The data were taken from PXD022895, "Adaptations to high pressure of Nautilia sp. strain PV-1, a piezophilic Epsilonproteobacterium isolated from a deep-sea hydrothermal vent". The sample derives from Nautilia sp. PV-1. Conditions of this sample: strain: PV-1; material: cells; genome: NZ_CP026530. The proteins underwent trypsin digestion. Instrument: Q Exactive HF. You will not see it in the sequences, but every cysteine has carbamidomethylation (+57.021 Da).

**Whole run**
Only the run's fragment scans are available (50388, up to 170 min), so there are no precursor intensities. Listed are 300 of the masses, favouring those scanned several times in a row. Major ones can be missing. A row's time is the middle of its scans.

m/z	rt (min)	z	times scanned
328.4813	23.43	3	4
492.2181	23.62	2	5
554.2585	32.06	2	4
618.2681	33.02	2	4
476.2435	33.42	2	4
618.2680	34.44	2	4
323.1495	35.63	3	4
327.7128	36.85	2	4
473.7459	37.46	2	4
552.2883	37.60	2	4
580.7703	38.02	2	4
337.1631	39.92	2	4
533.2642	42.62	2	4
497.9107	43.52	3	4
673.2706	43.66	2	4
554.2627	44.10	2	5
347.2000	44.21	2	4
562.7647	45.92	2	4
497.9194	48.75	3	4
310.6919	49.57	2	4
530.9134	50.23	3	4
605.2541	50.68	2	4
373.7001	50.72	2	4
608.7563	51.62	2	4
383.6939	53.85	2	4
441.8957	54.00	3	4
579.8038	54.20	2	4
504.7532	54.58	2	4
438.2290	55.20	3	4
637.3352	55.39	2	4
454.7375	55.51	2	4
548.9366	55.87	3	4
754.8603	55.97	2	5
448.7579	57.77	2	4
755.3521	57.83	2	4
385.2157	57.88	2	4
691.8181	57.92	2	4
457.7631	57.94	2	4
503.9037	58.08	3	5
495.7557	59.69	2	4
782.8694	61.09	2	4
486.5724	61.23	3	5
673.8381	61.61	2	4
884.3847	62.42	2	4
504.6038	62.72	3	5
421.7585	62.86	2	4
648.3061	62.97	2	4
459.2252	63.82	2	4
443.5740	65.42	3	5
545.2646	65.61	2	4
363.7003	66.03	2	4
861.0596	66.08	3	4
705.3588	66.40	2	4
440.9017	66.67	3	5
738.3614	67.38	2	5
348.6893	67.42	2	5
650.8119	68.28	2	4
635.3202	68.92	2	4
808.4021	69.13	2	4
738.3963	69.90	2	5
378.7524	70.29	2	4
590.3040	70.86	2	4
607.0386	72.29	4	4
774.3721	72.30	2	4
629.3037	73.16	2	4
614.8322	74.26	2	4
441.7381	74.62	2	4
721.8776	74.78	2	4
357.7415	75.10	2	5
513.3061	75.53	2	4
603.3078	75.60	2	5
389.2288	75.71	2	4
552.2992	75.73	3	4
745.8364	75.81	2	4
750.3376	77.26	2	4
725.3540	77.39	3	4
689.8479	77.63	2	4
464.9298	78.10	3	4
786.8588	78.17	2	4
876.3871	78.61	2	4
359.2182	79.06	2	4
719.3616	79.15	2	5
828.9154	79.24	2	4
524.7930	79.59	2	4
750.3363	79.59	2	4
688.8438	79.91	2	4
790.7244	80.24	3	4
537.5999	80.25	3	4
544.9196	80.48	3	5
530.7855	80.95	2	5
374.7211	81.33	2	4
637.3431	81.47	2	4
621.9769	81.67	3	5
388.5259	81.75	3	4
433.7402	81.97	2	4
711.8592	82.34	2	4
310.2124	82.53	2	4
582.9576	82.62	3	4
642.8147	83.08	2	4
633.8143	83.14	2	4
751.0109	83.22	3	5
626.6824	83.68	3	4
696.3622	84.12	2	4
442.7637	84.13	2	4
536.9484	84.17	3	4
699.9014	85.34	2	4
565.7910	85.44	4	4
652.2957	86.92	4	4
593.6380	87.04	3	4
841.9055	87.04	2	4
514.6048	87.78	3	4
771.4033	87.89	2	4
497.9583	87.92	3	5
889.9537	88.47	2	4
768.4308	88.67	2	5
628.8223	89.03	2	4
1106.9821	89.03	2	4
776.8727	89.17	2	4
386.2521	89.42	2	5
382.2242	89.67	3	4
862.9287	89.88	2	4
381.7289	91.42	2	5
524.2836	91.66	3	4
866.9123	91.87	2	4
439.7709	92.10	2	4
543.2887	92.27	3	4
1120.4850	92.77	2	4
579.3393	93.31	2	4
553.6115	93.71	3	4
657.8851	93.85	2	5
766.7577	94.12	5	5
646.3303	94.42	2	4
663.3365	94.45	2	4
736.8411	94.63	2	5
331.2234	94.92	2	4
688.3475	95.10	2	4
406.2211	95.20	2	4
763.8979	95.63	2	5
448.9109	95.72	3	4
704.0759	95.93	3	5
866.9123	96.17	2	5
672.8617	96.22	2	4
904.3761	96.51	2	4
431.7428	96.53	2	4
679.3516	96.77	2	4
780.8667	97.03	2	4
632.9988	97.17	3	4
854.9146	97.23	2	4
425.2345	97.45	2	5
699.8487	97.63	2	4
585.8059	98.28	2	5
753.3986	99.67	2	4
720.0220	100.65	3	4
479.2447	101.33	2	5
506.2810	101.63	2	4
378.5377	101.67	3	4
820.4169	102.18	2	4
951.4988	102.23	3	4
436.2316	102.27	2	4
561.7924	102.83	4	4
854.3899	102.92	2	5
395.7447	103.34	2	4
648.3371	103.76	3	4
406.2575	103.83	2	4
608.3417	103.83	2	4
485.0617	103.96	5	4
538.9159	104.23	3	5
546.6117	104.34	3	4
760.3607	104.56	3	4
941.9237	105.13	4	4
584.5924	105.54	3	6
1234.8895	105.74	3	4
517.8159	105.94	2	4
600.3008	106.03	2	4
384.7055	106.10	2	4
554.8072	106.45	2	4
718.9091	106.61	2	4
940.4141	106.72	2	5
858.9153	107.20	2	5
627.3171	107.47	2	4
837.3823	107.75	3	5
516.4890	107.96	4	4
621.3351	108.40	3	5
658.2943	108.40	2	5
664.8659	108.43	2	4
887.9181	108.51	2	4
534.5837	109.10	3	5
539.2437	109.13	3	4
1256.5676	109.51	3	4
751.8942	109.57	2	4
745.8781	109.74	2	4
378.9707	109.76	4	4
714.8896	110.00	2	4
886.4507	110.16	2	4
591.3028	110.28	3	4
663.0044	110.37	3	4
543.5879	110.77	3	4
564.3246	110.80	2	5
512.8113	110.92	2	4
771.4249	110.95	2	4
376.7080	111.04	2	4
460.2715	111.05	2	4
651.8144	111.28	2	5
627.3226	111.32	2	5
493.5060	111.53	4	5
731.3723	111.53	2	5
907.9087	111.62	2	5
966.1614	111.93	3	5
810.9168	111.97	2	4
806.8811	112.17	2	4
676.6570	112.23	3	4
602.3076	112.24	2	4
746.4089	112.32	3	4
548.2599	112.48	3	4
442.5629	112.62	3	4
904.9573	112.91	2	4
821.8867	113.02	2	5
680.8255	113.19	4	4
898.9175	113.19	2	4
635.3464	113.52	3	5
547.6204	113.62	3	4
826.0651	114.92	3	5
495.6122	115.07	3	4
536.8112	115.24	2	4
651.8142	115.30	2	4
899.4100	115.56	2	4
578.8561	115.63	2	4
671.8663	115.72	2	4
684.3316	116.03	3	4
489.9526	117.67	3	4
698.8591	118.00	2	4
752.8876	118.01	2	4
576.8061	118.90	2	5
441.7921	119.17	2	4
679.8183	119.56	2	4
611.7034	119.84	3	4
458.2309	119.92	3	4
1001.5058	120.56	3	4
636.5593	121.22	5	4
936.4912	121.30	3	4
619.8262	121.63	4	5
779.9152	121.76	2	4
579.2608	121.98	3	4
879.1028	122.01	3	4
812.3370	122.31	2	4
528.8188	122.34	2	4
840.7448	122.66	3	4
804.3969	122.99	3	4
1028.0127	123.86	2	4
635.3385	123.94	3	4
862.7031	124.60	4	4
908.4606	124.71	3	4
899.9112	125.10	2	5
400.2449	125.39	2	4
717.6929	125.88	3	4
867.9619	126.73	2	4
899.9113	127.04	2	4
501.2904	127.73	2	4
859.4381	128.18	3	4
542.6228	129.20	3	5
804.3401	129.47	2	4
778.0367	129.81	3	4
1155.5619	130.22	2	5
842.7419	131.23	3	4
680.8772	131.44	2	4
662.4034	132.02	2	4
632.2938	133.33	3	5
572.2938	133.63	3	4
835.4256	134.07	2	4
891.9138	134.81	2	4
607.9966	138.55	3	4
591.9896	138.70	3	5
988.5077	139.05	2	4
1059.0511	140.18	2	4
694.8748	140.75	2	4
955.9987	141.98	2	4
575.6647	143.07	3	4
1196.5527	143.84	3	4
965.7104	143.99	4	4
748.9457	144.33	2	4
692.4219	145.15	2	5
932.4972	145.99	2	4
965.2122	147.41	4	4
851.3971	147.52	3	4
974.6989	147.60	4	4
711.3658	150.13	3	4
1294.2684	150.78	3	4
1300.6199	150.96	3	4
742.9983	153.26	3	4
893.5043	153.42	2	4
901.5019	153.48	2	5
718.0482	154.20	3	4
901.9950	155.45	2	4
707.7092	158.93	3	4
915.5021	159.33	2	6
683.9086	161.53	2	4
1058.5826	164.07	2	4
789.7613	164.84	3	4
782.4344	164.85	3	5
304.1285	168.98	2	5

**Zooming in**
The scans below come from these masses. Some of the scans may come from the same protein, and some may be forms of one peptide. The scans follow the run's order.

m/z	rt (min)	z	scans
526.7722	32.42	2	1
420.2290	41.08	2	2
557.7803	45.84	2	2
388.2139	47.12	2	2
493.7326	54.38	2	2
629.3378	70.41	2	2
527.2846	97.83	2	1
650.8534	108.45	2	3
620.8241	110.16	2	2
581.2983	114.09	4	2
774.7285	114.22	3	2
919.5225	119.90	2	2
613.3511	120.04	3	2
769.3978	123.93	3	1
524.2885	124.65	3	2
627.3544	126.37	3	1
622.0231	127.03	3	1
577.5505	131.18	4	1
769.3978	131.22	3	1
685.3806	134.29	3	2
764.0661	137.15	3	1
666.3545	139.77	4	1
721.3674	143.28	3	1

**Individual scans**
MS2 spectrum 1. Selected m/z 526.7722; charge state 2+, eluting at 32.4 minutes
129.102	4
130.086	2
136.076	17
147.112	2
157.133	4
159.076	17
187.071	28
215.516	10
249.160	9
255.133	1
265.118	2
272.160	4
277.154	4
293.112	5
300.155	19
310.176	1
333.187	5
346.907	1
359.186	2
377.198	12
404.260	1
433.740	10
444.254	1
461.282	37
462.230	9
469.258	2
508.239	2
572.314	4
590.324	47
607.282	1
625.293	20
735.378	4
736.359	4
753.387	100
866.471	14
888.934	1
Peak assignments: [(129.10, "y_1-H2O+"), (130.09, "y_1-NH3+"), (136.08, "imm(Y)"), (147.11, "y_1+"), (159.08, "a_2+"), (187.07, "b_2+"), (249.16, "internal IY-CO"), (265.12, "internal YE-CO"), (272.16, "a_3+"), (277.15, "internal IY"), (293.11, "internal YE"), (300.16, "b_3+"), (377.20, "y_6++"), (404.26, "y_3+"), (433.74, "y_7++"), (444.25, "y_4-NH3+"), (461.28, "y_4+"), (469.26, "y_8++"), (572.31, "y_5-H2O+"), (590.32, "y_5+"), (735.38, "y_6-H2O+"), (736.36, "y_6-NH3+"), (753.39, "y_6+"), (866.47, "y_7+")]
Potential peptides:
1) DAIYEGTRK | 99%
Source protein: Fumarate hydratase, alpha subunit (NAMH_1233, B9L5I8, Nautilia profundicola)

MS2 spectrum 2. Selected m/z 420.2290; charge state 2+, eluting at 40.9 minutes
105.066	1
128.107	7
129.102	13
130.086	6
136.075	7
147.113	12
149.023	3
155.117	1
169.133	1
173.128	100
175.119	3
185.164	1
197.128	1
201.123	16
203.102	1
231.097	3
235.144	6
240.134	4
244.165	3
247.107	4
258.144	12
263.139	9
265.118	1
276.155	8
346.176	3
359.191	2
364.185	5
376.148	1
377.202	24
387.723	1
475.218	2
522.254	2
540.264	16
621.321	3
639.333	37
Peak assignments: [(129.10, "y_1-H2O+"), (130.09, "y_1-NH3+"), (136.08, "imm(Y)"), (147.11, "y_1+"), (173.13, "a_2+"), (201.12, "b_2+"), (203.10, "internal TE-CO"), (231.10, "internal TE"), (235.14, "internal VY-CO"), (247.11, "internal YT-H2O"), (258.14, "y_2-H2O+"), (263.14, "internal VY"), (265.12, "internal YT"), (276.16, "y_2+"), (346.18, "internal VYT-H2O"), (359.19, "y_3-H2O+"), (364.19, "internal VYT"), (377.20, "y_3+"), (522.25, "y_4-H2O+"), (540.26, "y_4+"), (621.32, "y_5-H2O+"), (639.33, "y_5+")]
Potential peptides:
1) SIVYTEK | 99%
Source protein: Large ribosomal subunit protein uL23 (rplW, B9L6N1, Nautilia profundicola)

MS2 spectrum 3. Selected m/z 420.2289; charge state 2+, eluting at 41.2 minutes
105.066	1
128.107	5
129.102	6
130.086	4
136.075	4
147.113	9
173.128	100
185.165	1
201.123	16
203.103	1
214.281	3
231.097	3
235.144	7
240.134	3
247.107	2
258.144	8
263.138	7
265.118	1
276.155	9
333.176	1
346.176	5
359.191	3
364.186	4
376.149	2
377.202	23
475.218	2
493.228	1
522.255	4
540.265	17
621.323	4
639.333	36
Same precursor as scan 2 and at about the same time. The peaks in common include that scan's b_2+, y_1+, y_2+, y_3+, y_4+ and y_5+.
Peak assignments: [(129.10, "y_1-H2O+"), (130.09, "y_1-NH3+"), (136.08, "imm(Y)"), (147.11, "y_1+"), (173.13, "a_2+"), (201.12, "b_2+"), (203.10, "internal TE-CO"), (231.10, "internal TE"), (235.14, "internal VY-CO"), (247.11, "internal YT-H2O"), (258.14, "y_2-H2O+"), (263.14, "internal VY"), (265.12, "internal YT"), (276.16, "y_2+"), (346.18, "internal VYT-H2O"), (359.19, "y_3-H2O+"), (364.19, "internal VYT"), (377.20, "y_3+"), (493.23, "internal VYTE"), (522.26, "y_4-H2O+"), (540.27, "y_4+"), (621.32, "y_5-H2O+"), (639.33, "y_5+")]
Potential peptides:
1) SIVYTEK | 99%
Source protein: Large ribosomal subunit protein uL23 (rplW, B9L6N1, Nautilia profundicola)

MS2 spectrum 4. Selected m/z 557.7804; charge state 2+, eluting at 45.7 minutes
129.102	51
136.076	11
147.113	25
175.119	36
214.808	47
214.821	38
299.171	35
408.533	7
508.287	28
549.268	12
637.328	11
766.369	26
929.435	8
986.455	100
Peak assignments: [(136.08, "imm(Y)"), (175.12, "y_1+"), (508.29, "y_4+"), (549.27, "precursor-NH3++"), (637.33, "y_5+"), (766.37, "y_6+"), (929.44, "y_7+"), (986.46, "y_8+")]
Potential peptides:
1) KGYEEGYLR | 99%
Source protein: Fumarate hydratase, alpha subunit (NAMH_1233, B9L5I8, Nautilia profundicola)

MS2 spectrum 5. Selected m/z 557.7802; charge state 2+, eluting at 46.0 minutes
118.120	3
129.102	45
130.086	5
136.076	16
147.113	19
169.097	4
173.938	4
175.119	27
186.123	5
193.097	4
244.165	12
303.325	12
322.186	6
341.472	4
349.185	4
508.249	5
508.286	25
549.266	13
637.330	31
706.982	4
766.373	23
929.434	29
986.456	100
The same precursor as scan 4 and at about the same time. Shared peaks include that scan's y_1+, y_4+, y_5+, y_6+, y_7+ and y_8+.
Peak assignments: [(136.08, "imm(Y)"), (169.10, "b_2-NH3+"), (175.12, "y_1+"), (186.12, "b_2+"), (349.19, "b_3+"), (508.29, "y_4+"), (549.27, "precursor-NH3++"), (637.33, "y_5+"), (766.37, "y_6+"), (929.43, "y_7+"), (986.46, "y_8+")]
Potential peptides:
1) KGYEEGYLR | 99%
Source protein: Fumarate hydratase, alpha subunit (NAMH_1233, B9L5I8, Nautilia profundicola)

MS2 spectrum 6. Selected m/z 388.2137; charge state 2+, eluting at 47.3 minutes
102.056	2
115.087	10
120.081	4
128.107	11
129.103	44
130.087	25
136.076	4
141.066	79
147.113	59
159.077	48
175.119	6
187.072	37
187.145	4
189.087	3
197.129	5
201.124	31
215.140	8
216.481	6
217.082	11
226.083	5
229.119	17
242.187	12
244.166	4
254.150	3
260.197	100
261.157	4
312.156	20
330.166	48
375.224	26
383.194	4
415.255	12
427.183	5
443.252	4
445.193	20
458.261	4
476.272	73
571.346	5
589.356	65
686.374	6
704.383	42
Peak assignments: [(129.10, "y_1-H2O+"), (130.09, "y_1-NH3+"), (147.11, "y_1+"), (159.08, "a_2+"), (187.07, "b_2+"), (187.15, "internal IT-CO"), (189.09, "internal TD-CO"), (197.13, "internal IT-H2O"), (201.12, "internal DI-CO"), (215.14, "internal IT"), (217.08, "internal TD"), (229.12, "internal DI"), (242.19, "y_2-H2O+"), (260.20, "y_2+"), (312.16, "internal DIT-H2O"), (330.17, "internal DIT"), (375.22, "y_3+"), (383.19, "b_4-H2O+"), (443.25, "internal ITDI"), (445.19, "internal DITD"), (458.26, "y_4-H2O+"), (476.27, "y_4+"), (571.35, "y_5-H2O+"), (589.36, "y_5+"), (686.37, "y_6-H2O+"), (704.38, "y_6+")]
Potential peptides:
1) ADITDIK | 99%
Source protein: Large ribosomal subunit protein uL23 (rplW, B9L6N1, Nautilia profundicola)

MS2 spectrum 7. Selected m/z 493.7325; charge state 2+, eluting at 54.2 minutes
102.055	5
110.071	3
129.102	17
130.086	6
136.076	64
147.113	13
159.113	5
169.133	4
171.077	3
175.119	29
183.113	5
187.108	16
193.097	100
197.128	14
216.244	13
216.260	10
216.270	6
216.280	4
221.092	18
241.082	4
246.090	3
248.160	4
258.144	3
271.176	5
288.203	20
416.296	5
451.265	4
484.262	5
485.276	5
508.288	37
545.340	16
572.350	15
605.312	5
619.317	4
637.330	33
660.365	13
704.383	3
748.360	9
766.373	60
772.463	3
Relative to scan 5, the neutral mass is about 128.10 Da lighter. The peaks in common include scan 5's y_1+, y_4+, y_5+ and y_6+. Moved by the same mass: scan 5's b_3+ to 221.09 (b_2+ here).
Peak assignments: [(102.06, "imm(E)"), (136.08, "imm(Y)"), (175.12, "y_1+"), (193.10, "a_2+"), (221.09, "b_2+"), (271.18, "y_2-NH3+"), (288.20, "y_2+"), (451.27, "y_3+"), (508.29, "y_4+"), (619.32, "y_5-H2O+"), (637.33, "y_5+"), (748.36, "y_6-H2O+"), (766.37, "y_6+")]
Potential peptides:
1) GYEEGYLR | 99%
Source protein: Fumarate hydratase, alpha subunit (NAMH_1233, B9L5I8, Nautilia profundicola)

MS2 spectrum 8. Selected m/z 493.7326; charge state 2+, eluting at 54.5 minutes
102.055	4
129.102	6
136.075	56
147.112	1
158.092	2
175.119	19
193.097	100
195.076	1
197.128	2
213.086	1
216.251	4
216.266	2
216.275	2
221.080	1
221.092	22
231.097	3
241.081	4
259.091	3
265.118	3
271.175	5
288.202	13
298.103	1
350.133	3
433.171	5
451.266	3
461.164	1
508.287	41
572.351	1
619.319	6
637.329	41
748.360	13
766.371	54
The same precursor as scan 7 and at about the same time. Shared peaks include scan 7's b_2+, y_1+, y_2+, y_3+, y_4+, y_5+ and y_6+.
Peak assignments: [(102.06, "imm(E)"), (136.08, "imm(Y)"), (158.09, "y_1-NH3+"), (175.12, "y_1+"), (193.10, "a_2+"), (221.09, "b_2+"), (231.10, "internal EE-CO"), (241.08, "internal EE-H2O"), (259.09, "internal EE"), (271.18, "y_2-NH3+"), (288.20, "y_2+"), (350.13, "b_3+"), (451.27, "y_3+"), (461.16, "b_4-H2O+"), (508.29, "y_4+"), (619.32, "y_5-H2O+"), (637.33, "y_5+"), (748.36, "y_6-H2O+"), (766.37, "y_6+")]
Potential peptides:
1) GYEEGYLR | 99%
Source protein: Fumarate hydratase, alpha subunit (NAMH_1233, B9L5I8, Nautilia profundicola)

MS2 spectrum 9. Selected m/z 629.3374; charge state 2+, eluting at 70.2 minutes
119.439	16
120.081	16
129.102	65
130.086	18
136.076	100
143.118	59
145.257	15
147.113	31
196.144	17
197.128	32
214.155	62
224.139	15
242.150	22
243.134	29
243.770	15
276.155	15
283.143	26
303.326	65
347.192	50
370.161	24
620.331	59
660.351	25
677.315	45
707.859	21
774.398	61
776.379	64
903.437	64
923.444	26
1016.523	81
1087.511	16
Peak assignments: [(129.10, "y_1-H2O+"), (130.09, "y_1-NH3+"), (147.11, "y_1+"), (214.16, "a_2+"), (224.14, "b_2-H2O+"), (242.15, "b_2+"), (243.13, "internal LE"), (276.16, "y_2+"), (347.19, "y_3+"), (620.33, "precursor-H2O++"), (660.35, "y_6+"), (774.40, "y_7+"), (903.44, "y_8+"), (1016.52, "y_9+")]
Potential peptides:
1) QLLENAEIAEK | 99%
Source protein: Fumarate hydratase, alpha subunit (NAMH_1233, B9L5I8, Nautilia profundicola)

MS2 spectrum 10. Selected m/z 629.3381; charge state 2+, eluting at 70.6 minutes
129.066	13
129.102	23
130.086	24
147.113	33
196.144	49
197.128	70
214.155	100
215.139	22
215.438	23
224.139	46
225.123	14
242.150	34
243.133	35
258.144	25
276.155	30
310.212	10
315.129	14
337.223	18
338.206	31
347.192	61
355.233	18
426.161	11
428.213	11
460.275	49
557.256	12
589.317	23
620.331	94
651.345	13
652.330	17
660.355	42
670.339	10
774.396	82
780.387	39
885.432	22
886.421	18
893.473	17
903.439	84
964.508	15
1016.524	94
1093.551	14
The same precursor as scan 9 and at about the same time. The peaks in common include that scan's b_2+, y_1+, y_2+, y_3+, y_6+, y_7+, y_8+ and y_9+.
Peak assignments: [(129.10, "y_1-H2O+"), (130.09, "y_1-NH3+"), (147.11, "y_1+"), (214.16, "a_2+"), (215.14, "internal LE-CO"), (224.14, "b_2-H2O+"), (225.12, "b_2-NH3+"), (242.15, "b_2+"), (243.13, "internal LE"), (258.14, "y_2-H2O+"), (276.16, "y_2+"), (315.13, "internal ENA"), (337.22, "b_3-H2O+"), (338.21, "b_3-NH3+"), (347.19, "y_3+"), (355.23, "b_3+"), (428.21, "internal LENA"), (460.28, "y_4+"), (589.32, "y_5+"), (620.33, "precursor-H2O++"), (651.35, "b_6-H2O+"), (652.33, "b_6-NH3+"), (660.36, "y_6+"), (774.40, "y_7+"), (780.39, "b_7-H2O+"), (885.43, "y_8-H2O+"), (886.42, "y_8-NH3+"), (893.47, "b_8-H2O+"), (903.44, "y_8+"), (964.51, "b_9-H2O+"), (1016.52, "y_9+"), (1093.55, "b_10-H2O+")]
Potential peptides:
1) QLLENAEIAEK | 99%
Source protein: Fumarate hydratase, alpha subunit (NAMH_1233, B9L5I8, Nautilia profundicola)

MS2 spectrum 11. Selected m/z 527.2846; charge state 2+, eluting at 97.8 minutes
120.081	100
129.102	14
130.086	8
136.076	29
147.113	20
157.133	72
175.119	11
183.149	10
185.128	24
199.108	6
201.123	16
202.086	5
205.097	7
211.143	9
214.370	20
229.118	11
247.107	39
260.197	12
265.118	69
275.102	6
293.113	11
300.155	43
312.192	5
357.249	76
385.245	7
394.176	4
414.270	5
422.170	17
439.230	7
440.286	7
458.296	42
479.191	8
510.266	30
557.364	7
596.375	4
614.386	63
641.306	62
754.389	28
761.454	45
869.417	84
Peak assignments: [(120.08, "imm(F)"), (129.10, "y_1-H2O+"), (130.09, "y_1-NH3+"), (136.08, "imm(Y)"), (147.11, "y_1+"), (183.15, "internal PL-CO"), (199.11, "internal TP"), (201.12, "internal VT"), (205.10, "internal FG"), (211.14, "internal PL"), (260.20, "y_2+"), (265.12, "a_2+"), (275.10, "b_2-H2O+"), (293.11, "b_2+"), (312.19, "internal TPL"), (357.25, "y_3+"), (422.17, "b_3-H2O+"), (440.29, "y_4-H2O+"), (458.30, "y_4+"), (479.19, "b_4-H2O+"), (557.36, "y_5+"), (596.38, "y_6-H2O+"), (614.39, "y_6+"), (761.45, "y_7+")]
Potential peptides:
1) EYFGVTPLK | 99%
Source protein: Large ribosomal subunit protein uL23 (rplW, B9L6N1, Nautilia profundicola)
Further peaks fit a co-eluting peptide: ALDIMATYR, charge 2, m/z 527.27; its peaks: y_1+ 175.12, b_2+ 185.13, b_3+ 300.16, y_3+ 439.23, y_4+ 510.27, y_5+ 641.31, y_6+ 754.39, y_7+ 869.42

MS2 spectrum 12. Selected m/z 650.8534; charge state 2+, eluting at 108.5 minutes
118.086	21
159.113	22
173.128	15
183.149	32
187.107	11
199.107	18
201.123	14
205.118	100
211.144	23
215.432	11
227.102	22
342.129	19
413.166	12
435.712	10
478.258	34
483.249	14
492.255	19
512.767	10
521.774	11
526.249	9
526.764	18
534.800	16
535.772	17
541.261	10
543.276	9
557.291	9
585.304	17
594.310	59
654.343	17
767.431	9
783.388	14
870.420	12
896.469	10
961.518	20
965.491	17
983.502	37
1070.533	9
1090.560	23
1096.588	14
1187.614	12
Peak assignments: [(118.09, "y_1+"), (173.13, "internal SL-CO"), (183.15, "a_2+"), (187.11, "y_2-H2O+"), (199.11, "internal PE-CO"), (201.12, "internal SL"), (205.12, "y_2+"), (211.14, "b_2+"), (227.10, "internal PE"), (342.13, "internal PED"), (413.17, "internal PEDA"), (483.25, "b_9-H2O++"), (492.26, "b_9++"), (526.25, "b_5+"), (541.26, "internal PEDAK"), (585.30, "y_11-H2O++"), (594.31, "y_11++"), (654.34, "b_6+"), (767.43, "b_7+"), (896.47, "b_8+"), (961.52, "y_9+"), (965.49, "b_9-H2O+"), (983.50, "b_9+"), (1090.56, "y_10+"), (1096.59, "b_10+"), (1187.61, "y_11+")]
Potential peptides:
1) LPEDAKLESLSV | 99%
Source protein: Large ribosomal subunit protein uL23 (rplW, B9L6N1, Nautilia profundicola)

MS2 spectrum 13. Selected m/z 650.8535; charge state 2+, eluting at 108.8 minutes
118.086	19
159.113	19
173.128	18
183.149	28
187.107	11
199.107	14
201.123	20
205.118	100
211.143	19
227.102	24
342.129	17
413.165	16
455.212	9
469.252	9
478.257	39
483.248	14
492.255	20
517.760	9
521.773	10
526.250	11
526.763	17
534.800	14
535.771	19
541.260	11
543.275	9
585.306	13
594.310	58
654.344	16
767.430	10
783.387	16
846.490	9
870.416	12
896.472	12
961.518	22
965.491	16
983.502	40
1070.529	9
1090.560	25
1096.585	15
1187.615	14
The same precursor as scan 12 and at about the same time. Shared peaks include that scan's b_9++, b_10+, y_1+, y_2+, y_9+, y_10+, y_11+ and y_11++.
Peak assignments: [(118.09, "y_1+"), (173.13, "internal SL-CO"), (183.15, "a_2+"), (187.11, "y_2-H2O+"), (199.11, "internal PE-CO"), (201.12, "internal SL"), (205.12, "y_2+"), (211.14, "b_2+"), (227.10, "internal PE"), (342.13, "internal PED"), (413.17, "internal PEDA"), (455.21, "b_4+"), (483.25, "b_9-H2O++"), (492.26, "b_9++"), (526.25, "b_5+"), (541.26, "internal PEDAK"), (585.31, "y_11-H2O++"), (594.31, "y_11++"), (654.34, "b_6+"), (767.43, "b_7+"), (846.49, "y_8+"), (896.47, "b_8+"), (961.52, "y_9+"), (965.49, "b_9-H2O+"), (983.50, "b_9+"), (1090.56, "y_10+"), (1096.59, "b_10+"), (1187.62, "y_11+")]
Potential peptides:
1) LPEDAKLESLSV | 99%
Source protein: Large ribosomal subunit protein uL23 (rplW, B9L6N1, Nautilia profundicola)

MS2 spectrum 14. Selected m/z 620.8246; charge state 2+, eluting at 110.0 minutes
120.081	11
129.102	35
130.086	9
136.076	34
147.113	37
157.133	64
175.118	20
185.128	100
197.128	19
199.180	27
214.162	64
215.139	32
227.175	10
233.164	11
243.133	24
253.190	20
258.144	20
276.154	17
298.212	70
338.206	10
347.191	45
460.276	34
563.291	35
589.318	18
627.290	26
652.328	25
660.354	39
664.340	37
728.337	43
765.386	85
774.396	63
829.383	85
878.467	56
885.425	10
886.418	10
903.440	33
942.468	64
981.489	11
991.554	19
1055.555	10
Relative to scan 9, the neutral mass is about 17.03 Da lighter. Recurring here: that scan's y_1+, y_2+, y_3+, y_6+, y_7+ and y_8+.
Peak assignments: [(129.10, "y_1-H2O+"), (130.09, "y_1-NH3+"), (147.11, "y_1+"), (197.13, "a_2+"), (258.14, "y_2-H2O+"), (276.15, "y_2+"), (338.21, "b_3+"), (347.19, "y_3+"), (460.28, "y_4+"), (589.32, "y_5+"), (652.33, "b_6+"), (660.35, "y_6+"), (774.40, "y_7+"), (885.43, "y_8-H2O+"), (886.42, "y_8-NH3+"), (903.44, "y_8+")]
Potential peptides:
1) (pyro)-QLLENAEIAEK | 99%
Source protein: Fumarate hydratase, alpha subunit (NAMH_1233, B9L5I8, Nautilia profundicola)
Further peaks fit a co-eluting peptide: ALILTTGTFM(ox)R, charge 2, m/z 620.34; its peaks: y_1+ 175.12, b_2+ 185.13, b_3+ 298.21, y_5+ 627.29, y_6+ 728.34, y_7+ 829.38, y_8+ 942.47, y_9+ 1055.56

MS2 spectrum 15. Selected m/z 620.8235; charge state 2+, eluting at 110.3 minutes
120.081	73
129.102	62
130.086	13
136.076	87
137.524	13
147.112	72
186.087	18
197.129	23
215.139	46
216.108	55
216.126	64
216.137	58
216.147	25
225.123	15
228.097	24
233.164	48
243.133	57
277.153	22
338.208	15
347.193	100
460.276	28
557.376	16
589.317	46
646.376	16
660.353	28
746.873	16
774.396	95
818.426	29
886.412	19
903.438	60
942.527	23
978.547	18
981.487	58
The same precursor as scan 14 and at about the same time. Recurring here: scan 14's b_3+, y_1+, y_3+, y_4+, y_5+, y_6+, y_7+ and y_8+.
Peak assignments: [(129.10, "y_1-H2O+"), (130.09, "y_1-NH3+"), (147.11, "y_1+"), (197.13, "a_2+"), (225.12, "b_2+"), (338.21, "b_3+"), (347.19, "y_3+"), (460.28, "y_4+"), (589.32, "y_5+"), (660.35, "y_6+"), (774.40, "y_7+"), (886.41, "y_8-NH3+"), (903.44, "y_8+")]
Potential peptides:
1) (pyro)-QLLENAEIAEK | 99%
Source protein: Fumarate hydratase, alpha subunit (NAMH_1233, B9L5I8, Nautilia profundicola)

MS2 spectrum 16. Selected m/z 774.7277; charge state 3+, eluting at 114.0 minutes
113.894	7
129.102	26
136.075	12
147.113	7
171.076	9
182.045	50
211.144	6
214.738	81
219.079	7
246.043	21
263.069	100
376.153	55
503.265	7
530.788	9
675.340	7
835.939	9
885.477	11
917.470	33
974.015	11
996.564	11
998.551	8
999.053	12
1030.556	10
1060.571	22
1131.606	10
Peak assignments: [(129.10, "y_1-H2O+"), (136.08, "imm(Y)"), (147.11, "y_1+"), (263.07, "b_2+"), (376.15, "b_3+"), (530.79, "y_9++"), (835.94, "y_15++"), (885.48, "y_16-CH4SO++"), (917.47, "y_16++"), (974.02, "y_17++"), (996.56, "y_9-CH4SO+"), (998.55, "y_18-CH4SO++"), (999.05, "y_18-CH4SO++ isotope"), (1030.56, "y_18++"), (1060.57, "y_9+"), (1131.61, "y_10+")]
Potential peptides:
1) DM(ox)IIYSTTHLAPDM(ox)LEALKK | 90%
Source protein: Fumarate hydratase, alpha subunit (NAMH_1233, B9L5I8, Nautilia profundicola)

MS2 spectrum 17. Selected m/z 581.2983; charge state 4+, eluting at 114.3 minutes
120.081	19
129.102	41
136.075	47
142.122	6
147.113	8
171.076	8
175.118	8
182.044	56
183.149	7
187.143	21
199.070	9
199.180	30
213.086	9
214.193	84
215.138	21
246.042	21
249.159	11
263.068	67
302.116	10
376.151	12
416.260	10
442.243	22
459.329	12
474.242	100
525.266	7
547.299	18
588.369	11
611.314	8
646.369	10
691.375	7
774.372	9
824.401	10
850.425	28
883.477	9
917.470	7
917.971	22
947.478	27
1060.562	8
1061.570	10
Same neutral mass as scan 16, in a different charge state and at about the same time. Shared peaks include that scan's b_2+, b_3+, y_1+, y_9+ and y_16++.
Peak assignments: [(129.10, "y_1-H2O+"), (136.08, "imm(Y)"), (147.11, "y_1+"), (199.07, "b_2-CH4SO+"), (263.07, "b_2+"), (376.15, "b_3+"), (459.33, "y_4+"), (588.37, "y_5+"), (691.38, "y_12++"), (917.47, "y_16++"), (1060.56, "y_9+")]
Potential peptides:
1) DM(ox)IIYSTTHLAPDM(ox)LEALKK | 90%
Source protein: Fumarate hydratase, alpha subunit (NAMH_1233, B9L5I8, Nautilia profundicola)

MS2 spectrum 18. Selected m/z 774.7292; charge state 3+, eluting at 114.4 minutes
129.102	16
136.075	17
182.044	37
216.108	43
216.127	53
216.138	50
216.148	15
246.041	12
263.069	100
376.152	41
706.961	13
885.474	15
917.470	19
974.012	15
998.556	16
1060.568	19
The same neutral mass as scan 17, in a different charge state and at about the same time. Recurring here: scan 17's b_2+, b_3+, y_9+ and y_16++.
Peak assignments: [(129.10, "y_1-H2O+"), (136.08, "imm(Y)"), (263.07, "b_2+"), (376.15, "b_3+"), (885.47, "y_16-CH4SO++"), (917.47, "y_16++"), (974.01, "y_17++"), (1060.57, "y_9+")]
Potential peptides:
1) DM(ox)IIYSTTHLAPDM(ox)LEALKK | 60%
Source protein: Fumarate hydratase, alpha subunit (NAMH_1233, B9L5I8, Nautilia profundicola), if the peptide is right

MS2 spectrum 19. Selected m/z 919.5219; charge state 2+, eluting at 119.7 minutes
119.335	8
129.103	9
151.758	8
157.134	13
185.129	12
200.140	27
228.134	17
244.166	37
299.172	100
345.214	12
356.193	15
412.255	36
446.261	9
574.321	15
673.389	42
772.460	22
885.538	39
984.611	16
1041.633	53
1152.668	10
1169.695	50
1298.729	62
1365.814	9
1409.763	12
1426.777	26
Peak assignments: [(129.10, "y_1-H2O+"), (157.13, "a_2+"), (185.13, "b_2+"), (200.14, "internal LN-CO"), (228.13, "internal LN"), (244.17, "y_2+"), (299.17, "b_3+"), (345.21, "y_3+"), (356.19, "internal NLQ"), (412.26, "b_4+"), (446.26, "y_4+"), (574.32, "y_5+"), (673.39, "y_6+"), (772.46, "y_7+"), (885.54, "y_8+"), (984.61, "y_9+"), (1041.63, "y_10+"), (1152.67, "y_11-NH3+"), (1169.70, "y_11+"), (1298.73, "y_12+"), (1409.76, "y_13-NH3+")]
Potential peptides:
1) ALNLQEQGVLVVQTTPK | 99%
Source protein: Large ribosomal subunit protein uL23 (rplW, B9L6N1, Nautilia profundicola)

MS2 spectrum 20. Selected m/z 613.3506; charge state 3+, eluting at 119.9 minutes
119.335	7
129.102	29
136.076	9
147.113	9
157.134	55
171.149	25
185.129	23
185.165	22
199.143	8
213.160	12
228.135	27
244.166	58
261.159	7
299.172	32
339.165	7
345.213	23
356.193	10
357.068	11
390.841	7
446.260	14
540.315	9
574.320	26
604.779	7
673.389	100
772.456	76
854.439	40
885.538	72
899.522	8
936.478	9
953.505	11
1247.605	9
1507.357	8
Same neutral mass as scan 19, in a different charge state and at about the same time. The peaks in common include scan 19's b_3+, y_2+, y_3+, y_4+, y_5+, y_6+, y_7+ and y_8+.
Peak assignments: [(129.10, "y_1-H2O+"), (147.11, "y_1+"), (157.13, "a_2+"), (171.15, "internal VV-CO"), (185.13, "b_2+"), (185.17, "internal VL-CO"), (199.14, "internal VV"), (213.16, "internal VL"), (228.14, "internal LN"), (244.17, "y_2+"), (299.17, "b_3+"), (345.21, "y_3+"), (356.19, "internal NLQ"), (446.26, "y_4+"), (540.32, "b_5+"), (574.32, "y_5+"), (673.39, "y_6+"), (772.46, "y_7+"), (854.44, "b_8+"), (885.54, "y_8+"), (936.48, "b_9-NH3+"), (953.51, "b_9+")]
Potential peptides:
1) ALNLQEQGVLVVQTTPK | 99%
Source protein: Large ribosomal subunit protein uL23 (rplW, B9L6N1, Nautilia profundicola)

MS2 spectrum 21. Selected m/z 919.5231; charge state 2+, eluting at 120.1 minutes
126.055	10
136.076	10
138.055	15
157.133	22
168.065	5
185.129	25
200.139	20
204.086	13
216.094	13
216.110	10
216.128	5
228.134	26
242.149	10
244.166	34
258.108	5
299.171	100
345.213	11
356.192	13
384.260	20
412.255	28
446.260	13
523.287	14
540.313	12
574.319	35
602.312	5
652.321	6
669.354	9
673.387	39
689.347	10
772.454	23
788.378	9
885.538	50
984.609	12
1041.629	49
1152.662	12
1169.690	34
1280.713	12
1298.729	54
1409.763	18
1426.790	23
Same neutral mass as scan 20, at another charge and at about the same time. Shared peaks include that scan's b_5+, y_2+, y_3+, y_4+, y_5+, y_6+, y_7+ and y_8+.
Peak assignments: [(157.13, "a_2+"), (185.13, "b_2+"), (200.14, "internal LN-CO"), (228.13, "internal LN"), (242.15, "internal LQ"), (244.17, "y_2+"), (258.11, "internal QE"), (299.17, "b_3+"), (345.21, "y_3+"), (356.19, "internal NLQ"), (384.26, "a_4+"), (412.26, "b_4+"), (446.26, "y_4+"), (523.29, "b_5-NH3+"), (540.31, "b_5+"), (574.32, "y_5+"), (669.35, "b_6+"), (673.39, "y_6+"), (772.45, "y_7+"), (885.54, "y_8+"), (984.61, "y_9+"), (1041.63, "y_10+"), (1152.66, "y_11-NH3+"), (1169.69, "y_11+"), (1280.71, "y_12-H2O+"), (1298.73, "y_12+"), (1409.76, "y_13-NH3+"), (1426.79, "y_13+")]
Potential peptides:
1) ALNLQEQGVLVVQTTPK | 99%
Source protein: Large ribosomal subunit protein uL23 (rplW, B9L6N1, Nautilia profundicola)

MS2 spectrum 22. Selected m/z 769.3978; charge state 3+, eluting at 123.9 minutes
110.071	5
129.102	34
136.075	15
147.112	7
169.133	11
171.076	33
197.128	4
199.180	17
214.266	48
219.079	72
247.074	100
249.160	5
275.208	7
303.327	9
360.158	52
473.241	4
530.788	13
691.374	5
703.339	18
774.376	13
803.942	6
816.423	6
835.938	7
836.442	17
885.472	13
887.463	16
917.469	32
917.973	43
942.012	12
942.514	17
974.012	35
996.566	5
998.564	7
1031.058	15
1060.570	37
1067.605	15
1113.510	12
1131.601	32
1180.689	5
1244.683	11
Against scan 16, this peptide measures about 15.99 Da lighter. Shared peaks include that scan's y_1+, y_9+, y_9++, y_10+, y_15++, y_16++ and y_17++. Shifted by that mass: scan 16's b_2+ to 247.07, b_3+ to 360.16.
Peak assignments: [(110.07, "imm(H)"), (129.10, "y_1-H2O+"), (136.08, "imm(Y)"), (147.11, "y_1+"), (219.08, "a_2+"), (247.07, "b_2+"), (275.21, "y_2+"), (360.16, "b_3+"), (473.24, "b_4+"), (530.79, "y_9++"), (691.37, "y_12++"), (803.94, "y_15-CH4SO++"), (835.94, "y_15++"), (885.47, "y_16-CH4SO++"), (917.47, "y_16++"), (917.97, "y_16++ isotope"), (942.01, "y_17-CH4SO++"), (942.51, "y_17-CH4SO++ isotope"), (974.01, "y_17++"), (996.57, "y_9-CH4SO+"), (1060.57, "y_9+"), (1067.61, "y_10-CH4SO+"), (1131.60, "y_10+"), (1180.69, "y_11-CH4SO+"), (1244.68, "y_11+")]
Potential peptides:
1) DMIIYSTTHLAPDM(ox)LEALKK | 99%
Source protein: Fumarate hydratase, alpha subunit (NAMH_1233, B9L5I8, Nautilia profundicola)

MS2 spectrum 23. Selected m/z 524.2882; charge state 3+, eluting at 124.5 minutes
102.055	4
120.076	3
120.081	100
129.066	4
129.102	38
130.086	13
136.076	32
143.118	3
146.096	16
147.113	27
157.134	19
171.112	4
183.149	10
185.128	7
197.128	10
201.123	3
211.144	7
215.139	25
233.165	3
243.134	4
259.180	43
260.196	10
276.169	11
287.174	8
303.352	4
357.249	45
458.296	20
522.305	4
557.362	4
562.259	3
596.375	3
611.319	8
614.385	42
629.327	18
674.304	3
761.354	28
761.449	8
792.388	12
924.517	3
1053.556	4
Relative to scan 11, this peptide measures about 517.29 Da heavier. Shared peaks include scan 11's y_1+, y_2+, y_3+, y_4+, y_5+, y_6+ and y_7+.
Peak assignments: [(102.06, "a_1+"), (120.08, "imm(F)"), (129.10, "y_1-H2O+"), (130.09, "y_1-NH3+"), (136.08, "imm(Y)"), (147.11, "y_1+"), (183.15, "internal PL-CO"), (201.12, "internal VT"), (211.14, "internal PL"), (215.14, "a_2+"), (243.13, "b_2+"), (260.20, "y_2+"), (276.17, "internal FK"), (357.25, "y_3+"), (458.30, "y_4+"), (557.36, "y_5+"), (596.38, "y_6-H2O+"), (614.39, "y_6+"), (629.33, "b_5-H2O+"), (761.45, "y_7+"), (792.39, "b_6-H2O+"), (924.52, "y_8+"), (1053.56, "y_9+")]
Potential peptides:
1) EIFKEYFGVTPLK | 99%
Source protein: Large ribosomal subunit protein uL23 (rplW, B9L6N1, Nautilia profundicola)

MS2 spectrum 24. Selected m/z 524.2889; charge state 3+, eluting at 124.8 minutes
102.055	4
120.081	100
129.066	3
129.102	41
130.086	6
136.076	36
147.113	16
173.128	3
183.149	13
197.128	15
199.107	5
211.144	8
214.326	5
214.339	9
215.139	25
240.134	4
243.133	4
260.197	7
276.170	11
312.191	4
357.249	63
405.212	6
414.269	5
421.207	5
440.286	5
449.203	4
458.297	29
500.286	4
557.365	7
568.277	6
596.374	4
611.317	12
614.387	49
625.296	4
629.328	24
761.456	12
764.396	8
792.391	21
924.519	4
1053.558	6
Same precursor as scan 23 and at about the same time. Recurring here: scan 23's y_2+, y_3+, y_4+, y_5+, y_6+, y_7+, y_8+ and y_9+.
Peak assignments: [(102.06, "a_1+"), (120.08, "imm(F)"), (129.10, "y_1-H2O+"), (130.09, "y_1-NH3+"), (136.08, "imm(Y)"), (147.11, "y_1+"), (183.15, "internal PL-CO"), (199.11, "internal TP"), (211.14, "internal PL"), (215.14, "a_2+"), (243.13, "b_2+"), (260.20, "y_2+"), (276.17, "internal FK"), (312.19, "internal TPL"), (357.25, "y_3+"), (405.21, "internal FKE"), (421.21, "internal KEY"), (440.29, "y_4-H2O+"), (458.30, "y_4+"), (500.29, "b_4-H2O+"), (557.37, "y_5+"), (568.28, "internal FKEY"), (596.37, "y_6-H2O+"), (614.39, "y_6+"), (629.33, "b_5-H2O+"), (761.46, "y_7+"), (792.39, "b_6-H2O+"), (924.52, "y_8+"), (1053.56, "y_9+")]
Potential peptides:
1) EIFKEYFGVTPLK | 99%
Source protein: Large ribosomal subunit protein uL23 (rplW, B9L6N1, Nautilia profundicola)

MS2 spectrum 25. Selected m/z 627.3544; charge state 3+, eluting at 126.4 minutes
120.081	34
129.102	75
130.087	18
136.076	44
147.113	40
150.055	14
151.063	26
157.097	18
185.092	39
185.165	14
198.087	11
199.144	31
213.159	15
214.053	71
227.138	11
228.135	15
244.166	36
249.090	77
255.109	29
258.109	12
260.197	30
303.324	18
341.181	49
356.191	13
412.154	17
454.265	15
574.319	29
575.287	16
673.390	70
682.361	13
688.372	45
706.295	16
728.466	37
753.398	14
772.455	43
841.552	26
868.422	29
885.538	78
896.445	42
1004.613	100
Relative to scan 21, the neutral mass is about 42.01 Da heavier. Recurring here: that scan's y_2+, y_5+, y_6+, y_7+ and y_8+. Moved by the same mass: that scan's b_2+ to 227.14, b_3+ to 341.18, b_4+ to 454.27.
Peak assignments: [(129.10, "y_1-H2O+"), (130.09, "y_1-NH3+"), (147.11, "y_1+"), (199.14, "a_2+"), (227.14, "b_2+"), (244.17, "y_2+"), (341.18, "b_3+"), (356.19, "internal NLQ"), (454.27, "b_4+"), (574.32, "y_5+"), (673.39, "y_6+"), (772.46, "y_7+"), (885.54, "y_8+"), (896.45, "b_8+")]
Potential peptides:
1) (ac)-ALNLQEQGVLVVQTTPK | 85%
Source protein: Large ribosomal subunit protein uL23 (rplW, B9L6N1, Nautilia profundicola)

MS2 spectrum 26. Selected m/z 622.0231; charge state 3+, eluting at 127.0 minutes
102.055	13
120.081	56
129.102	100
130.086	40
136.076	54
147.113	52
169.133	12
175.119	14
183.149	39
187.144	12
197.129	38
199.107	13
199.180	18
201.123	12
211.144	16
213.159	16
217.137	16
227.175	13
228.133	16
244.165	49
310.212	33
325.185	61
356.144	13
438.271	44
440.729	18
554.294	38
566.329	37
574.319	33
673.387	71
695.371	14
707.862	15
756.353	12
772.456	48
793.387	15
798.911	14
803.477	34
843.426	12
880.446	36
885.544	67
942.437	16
Relative to scan 21, the neutral mass is about 26.02 Da heavier. Shared peaks include scan 21's y_2+, y_5+, y_6+, y_7+ and y_8+. Shifted by that mass: that scan's b_2+ to 211.14, b_3+ to 325.19, b_4+ to 438.27, b_5+ to 566.33, b_6+ to 695.37.
Peak assignments: [(102.06, "imm(E)"), (129.10, "y_1-H2O+"), (130.09, "y_1-NH3+"), (147.11, "y_1+"), (183.15, "a_2+"), (199.11, "internal TP"), (211.14, "b_2+"), (213.16, "internal VL"), (228.13, "internal LN"), (244.17, "y_2+"), (325.19, "b_3+"), (438.27, "b_4+"), (566.33, "b_5+"), (574.32, "y_5+"), (673.39, "y_6+"), (695.37, "b_6+"), (772.46, "y_7+"), (880.45, "b_8+"), (885.54, "y_8+")]
Potential peptides:
1) (+26)-ALNLQEQGVLVVQTTPK | 90%
Source protein: Large ribosomal subunit protein uL23 (rplW, B9L6N1, Nautilia profundicola)

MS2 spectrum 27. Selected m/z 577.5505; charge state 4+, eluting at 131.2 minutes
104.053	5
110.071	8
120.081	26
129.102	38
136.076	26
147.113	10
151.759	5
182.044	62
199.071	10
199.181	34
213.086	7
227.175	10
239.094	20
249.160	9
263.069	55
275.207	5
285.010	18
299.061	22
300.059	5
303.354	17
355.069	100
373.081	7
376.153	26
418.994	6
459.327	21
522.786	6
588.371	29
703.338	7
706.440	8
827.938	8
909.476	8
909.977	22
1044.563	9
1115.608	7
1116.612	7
Peak assignments: [(104.05, "imm(M)"), (110.07, "imm(H)"), (129.10, "y_1-H2O+"), (136.08, "imm(Y)"), (147.11, "y_1+"), (199.07, "b_2-CH4SO+"), (263.07, "b_2+"), (275.21, "y_2+"), (376.15, "b_3+"), (459.33, "y_4+"), (522.79, "y_9++"), (588.37, "y_5+"), (827.94, "y_15++"), (909.48, "y_16++"), (909.98, "y_16++ isotope"), (1044.56, "y_9+"), (1115.61, "y_10+"), (1116.61, "y_10+ isotope")]
Potential peptides:
1) DM(ox)IIYSTTHLAPDMLEALKK picked at isotope +1 | 99%
Source protein: Fumarate hydratase, alpha subunit (NAMH_1233, B9L5I8, Nautilia profundicola)

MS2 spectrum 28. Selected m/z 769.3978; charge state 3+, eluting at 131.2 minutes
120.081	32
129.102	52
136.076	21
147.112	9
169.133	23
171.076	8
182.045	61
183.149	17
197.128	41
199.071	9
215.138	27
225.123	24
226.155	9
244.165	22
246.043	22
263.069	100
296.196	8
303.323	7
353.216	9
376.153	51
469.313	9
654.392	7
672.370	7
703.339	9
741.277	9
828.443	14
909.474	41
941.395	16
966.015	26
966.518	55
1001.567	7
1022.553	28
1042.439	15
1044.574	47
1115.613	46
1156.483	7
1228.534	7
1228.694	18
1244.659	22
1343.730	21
Relative to scan 16, the neutral mass is about 15.99 Da lighter. Recurring here: scan 16's b_2+, b_3+ and y_1+. Shifted by that mass, divided by the ion's charge: that scan's y_9+ to 1044.57, y_10+ to 1115.61, y_16++ to 909.47, y_17++ to 966.02, y_18++ to 1022.55.
Peak assignments: [(129.10, "y_1-H2O+"), (136.08, "imm(Y)"), (147.11, "y_1+"), (199.07, "b_2-CH4SO+"), (263.07, "b_2+"), (376.15, "b_3+"), (909.47, "y_16++"), (966.02, "y_17++"), (966.52, "y_17++ isotope"), (1022.55, "y_18++"), (1044.57, "y_9+"), (1115.61, "y_10+"), (1228.69, "y_11+")]
Potential peptides:
1) DM(ox)IIYSTTHLAPDMLEALKK | 90%
Source protein: Fumarate hydratase, alpha subunit (NAMH_1233, B9L5I8, Nautilia profundicola)

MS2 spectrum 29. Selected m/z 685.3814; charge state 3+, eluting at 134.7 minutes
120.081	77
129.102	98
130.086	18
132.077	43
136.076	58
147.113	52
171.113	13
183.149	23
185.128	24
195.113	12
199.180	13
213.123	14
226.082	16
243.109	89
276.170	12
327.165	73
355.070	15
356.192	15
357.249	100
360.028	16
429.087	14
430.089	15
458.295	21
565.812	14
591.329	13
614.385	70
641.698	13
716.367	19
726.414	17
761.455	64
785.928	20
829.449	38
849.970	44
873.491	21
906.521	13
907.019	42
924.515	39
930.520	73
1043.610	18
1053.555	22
Against scan 24, the neutral mass is about 483.28 Da heavier. The peaks in common include scan 24's y_1+, y_3+, y_4+, y_6+, y_7+, y_8+ and y_9+. Moved by the same mass: scan 24's b_2+ to 726.41 (b_6+ here).
Peak assignments: [(120.08, "imm(F)"), (129.10, "y_1-H2O+"), (130.09, "y_1-NH3+"), (136.08, "imm(Y)"), (147.11, "y_1+"), (226.08, "b_2-NH3+"), (243.11, "b_2+"), (276.17, "internal FK"), (356.19, "b_3+"), (357.25, "y_3+"), (458.30, "y_4+"), (565.81, "b_9++"), (591.33, "y_10++"), (614.39, "y_6+"), (726.41, "b_6+"), (761.46, "y_7+"), (785.93, "y_13++"), (849.97, "y_14++"), (906.52, "y_15++"), (924.52, "y_8+"), (1053.56, "y_9+")]
Potential peptides:
1) NQLKEIFKEYFGVTPLK | 99%
Source protein: Large ribosomal subunit protein uL23 (rplW, B9L6N1, Nautilia profundicola)

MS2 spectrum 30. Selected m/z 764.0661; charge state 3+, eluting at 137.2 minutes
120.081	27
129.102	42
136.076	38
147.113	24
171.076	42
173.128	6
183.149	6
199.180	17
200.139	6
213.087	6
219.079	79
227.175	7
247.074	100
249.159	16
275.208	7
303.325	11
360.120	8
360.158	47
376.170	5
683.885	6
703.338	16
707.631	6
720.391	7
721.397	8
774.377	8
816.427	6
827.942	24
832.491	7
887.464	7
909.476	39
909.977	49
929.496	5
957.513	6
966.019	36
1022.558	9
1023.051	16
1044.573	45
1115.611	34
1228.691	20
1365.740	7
Against scan 22, this peptide measures about 16.00 Da lighter. The peaks in common include that scan's b_2+, b_3+, y_1+ and y_2+. Shifted by that mass, divided by the ion's charge: scan 22's y_9+ to 1044.57, y_10+ to 1115.61, y_11+ to 1228.69, y_15++ to 827.94, y_16++ to 909.48.
Peak assignments: [(129.10, "y_1-H2O+"), (136.08, "imm(Y)"), (147.11, "y_1+"), (199.18, "internal II-CO"), (213.09, "internal PD"), (219.08, "a_2+"), (227.18, "internal II"), (247.07, "b_2+"), (275.21, "y_2+"), (360.16, "b_3+"), (827.94, "y_15++"), (832.49, "y_7+"), (909.48, "y_16++"), (909.98, "y_16++ isotope"), (966.02, "y_17++"), (1022.56, "y_18++"), (1023.05, "y_18++ isotope"), (1044.57, "y_9+"), (1115.61, "y_10+"), (1228.69, "y_11+")]
Potential peptides:
1) DMIIYSTTHLAPDMLEALKK | 99%
Source protein: Fumarate hydratase, alpha subunit (NAMH_1233, B9L5I8, Nautilia profundicola)

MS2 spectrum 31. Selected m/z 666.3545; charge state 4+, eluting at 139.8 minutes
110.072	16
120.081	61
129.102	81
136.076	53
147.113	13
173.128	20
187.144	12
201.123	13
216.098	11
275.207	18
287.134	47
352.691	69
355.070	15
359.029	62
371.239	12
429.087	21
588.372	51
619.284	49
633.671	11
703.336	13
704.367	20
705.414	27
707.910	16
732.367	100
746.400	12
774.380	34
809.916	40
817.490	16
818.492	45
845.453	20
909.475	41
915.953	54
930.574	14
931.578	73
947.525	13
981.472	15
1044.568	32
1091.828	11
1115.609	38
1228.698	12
Against scan 28, this peptide measures about 356.22 Da heavier. Recurring here: that scan's y_1+, y_9+, y_10+, y_11+ and y_16++. Shifted by that mass: scan 28's b_2+ to 619.28 (b_5+ here), b_3+ to 732.37 (b_6+ here).
Peak assignments: [(110.07, "imm(H)"), (129.10, "y_1-H2O+"), (136.08, "imm(Y)"), (147.11, "y_1+"), (173.13, "a_2+"), (201.12, "b_2+"), (275.21, "y_2+"), (588.37, "y_5+"), (619.28, "b_5+"), (732.37, "b_6+"), (809.92, "b_14++"), (845.45, "b_7+"), (909.48, "y_16++"), (915.95, "b_16++"), (947.53, "y_8+"), (981.47, "b_17++"), (1044.57, "y_9+"), (1115.61, "y_10+"), (1228.70, "y_11+")]
Potential peptides:
1) SIRDM(ox)IIYSTTHLAPDMLEALKK | 99%
Source protein: Fumarate hydratase, alpha subunit (NAMH_1233, B9L5I8, Nautilia profundicola)

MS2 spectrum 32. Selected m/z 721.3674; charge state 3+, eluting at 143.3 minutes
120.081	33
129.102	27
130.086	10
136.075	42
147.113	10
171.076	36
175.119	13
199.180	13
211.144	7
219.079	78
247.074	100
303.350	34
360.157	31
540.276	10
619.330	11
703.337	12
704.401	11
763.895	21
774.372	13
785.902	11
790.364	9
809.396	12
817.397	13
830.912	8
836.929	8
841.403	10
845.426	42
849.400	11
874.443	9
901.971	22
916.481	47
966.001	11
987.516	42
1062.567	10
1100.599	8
Against scan 30, this peptide measures about 128.10 Da lighter. The peaks in common include that scan's b_2+, b_3+ and y_1+. Shifted by that mass, divided by the ion's charge: scan 30's y_7+ to 704.40 (y_6+ here), y_9+ to 916.48 (y_8+ here), y_10+ to 987.52 (y_9+ here), y_11+ to 1100.60 (y_10+ here), y_15++ to 763.90 (y_14++ here).
Peak assignments: [(129.10, "y_1-H2O+"), (130.09, "y_1-NH3+"), (136.08, "imm(Y)"), (147.11, "y_1+"), (219.08, "a_2+"), (247.07, "b_2+"), (360.16, "b_3+"), (619.33, "y_11++"), (704.40, "y_6+"), (763.90, "y_14++"), (845.43, "y_15++"), (901.97, "y_16++"), (916.48, "y_8+"), (987.52, "y_9+"), (1100.60, "y_10+")]
Potential peptides:
1) DMIIYSTTHLAPDMLEALK | 99%
Source protein: Fumarate hydratase, alpha subunit (NAMH_1233, B9L5I8, Nautilia profundicola)

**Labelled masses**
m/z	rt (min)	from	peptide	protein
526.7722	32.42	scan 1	DAIYEGTRK	Fumarate hydratase, alpha subunit (B9L5I8)
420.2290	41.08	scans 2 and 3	SIVYTEK	rplW
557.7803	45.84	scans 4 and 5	KGYEEGYLR	Fumarate hydratase, alpha subunit (B9L5I8)
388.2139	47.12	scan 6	ADITDIK	rplW
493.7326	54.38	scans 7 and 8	GYEEGYLR	Fumarate hydratase, alpha subunit (B9L5I8)
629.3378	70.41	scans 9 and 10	QLLENAEIAEK	Fumarate hydratase, alpha subunit (B9L5I8)
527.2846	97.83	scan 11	EYFGVTPLK	rplW
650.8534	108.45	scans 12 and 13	LPEDAKLESLSV	rplW
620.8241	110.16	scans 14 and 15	(pyro)-QLLENAEIAEK	Fumarate hydratase, alpha subunit (B9L5I8)
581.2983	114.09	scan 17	DM(ox)IIYSTTHLAPDM(ox)LEALKK	Fumarate hydratase, alpha subunit (B9L5I8)
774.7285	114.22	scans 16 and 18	DM(ox)IIYSTTHLAPDM(ox)LEALKK	Fumarate hydratase, alpha subunit (B9L5I8)
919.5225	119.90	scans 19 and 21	ALNLQEQGVLVVQTTPK	rplW
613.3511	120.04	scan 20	ALNLQEQGVLVVQTTPK	rplW
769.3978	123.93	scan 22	DMIIYSTTHLAPDM(ox)LEALKK	Fumarate hydratase, alpha subunit (B9L5I8)
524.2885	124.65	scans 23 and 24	EIFKEYFGVTPLK	rplW
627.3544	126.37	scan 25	(ac)-ALNLQEQGVLVVQTTPK	rplW
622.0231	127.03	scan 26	(+26)-ALNLQEQGVLVVQTTPK	rplW
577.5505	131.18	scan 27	DM(ox)IIYSTTHLAPDMLEALKK picked at isotope +1	Fumarate hydratase, alpha subunit (B9L5I8)
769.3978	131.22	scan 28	DM(ox)IIYSTTHLAPDMLEALKK	Fumarate hydratase, alpha subunit (B9L5I8)
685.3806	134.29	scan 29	NQLKEIFKEYFGVTPLK	rplW
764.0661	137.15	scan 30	DMIIYSTTHLAPDMLEALKK	Fumarate hydratase, alpha subunit (B9L5I8)
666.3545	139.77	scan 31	SIRDM(ox)IIYSTTHLAPDMLEALKK	Fumarate hydratase, alpha subunit (B9L5I8)
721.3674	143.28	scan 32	DMIIYSTTHLAPDMLEALK	Fumarate hydratase, alpha subunit (B9L5I8)

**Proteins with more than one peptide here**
- Scans 1, 4, 5, 7, 8, 9, 10, 14, 15, 16, 17, 22, 27, 28, 30, 31 and 32: 7 peptides of Fumarate hydratase, alpha subunit (NAMH_1233, B9L5I8, Nautilia profundicola). These scans cover residues 12-34, 50-60 and 91-107 of its 286 residues. Scan 18 may belong here too.
- Scans 2, 3, 6, 11, 12, 13, 19, 20, 21, 23, 24, 25, 26 and 29: 7 peptides of Large ribosomal subunit protein uL23 (rplW, B9L6N1, Nautilia profundicola). These scans cover residues 2-32, 36-52 and 82-93 of its 93 residues.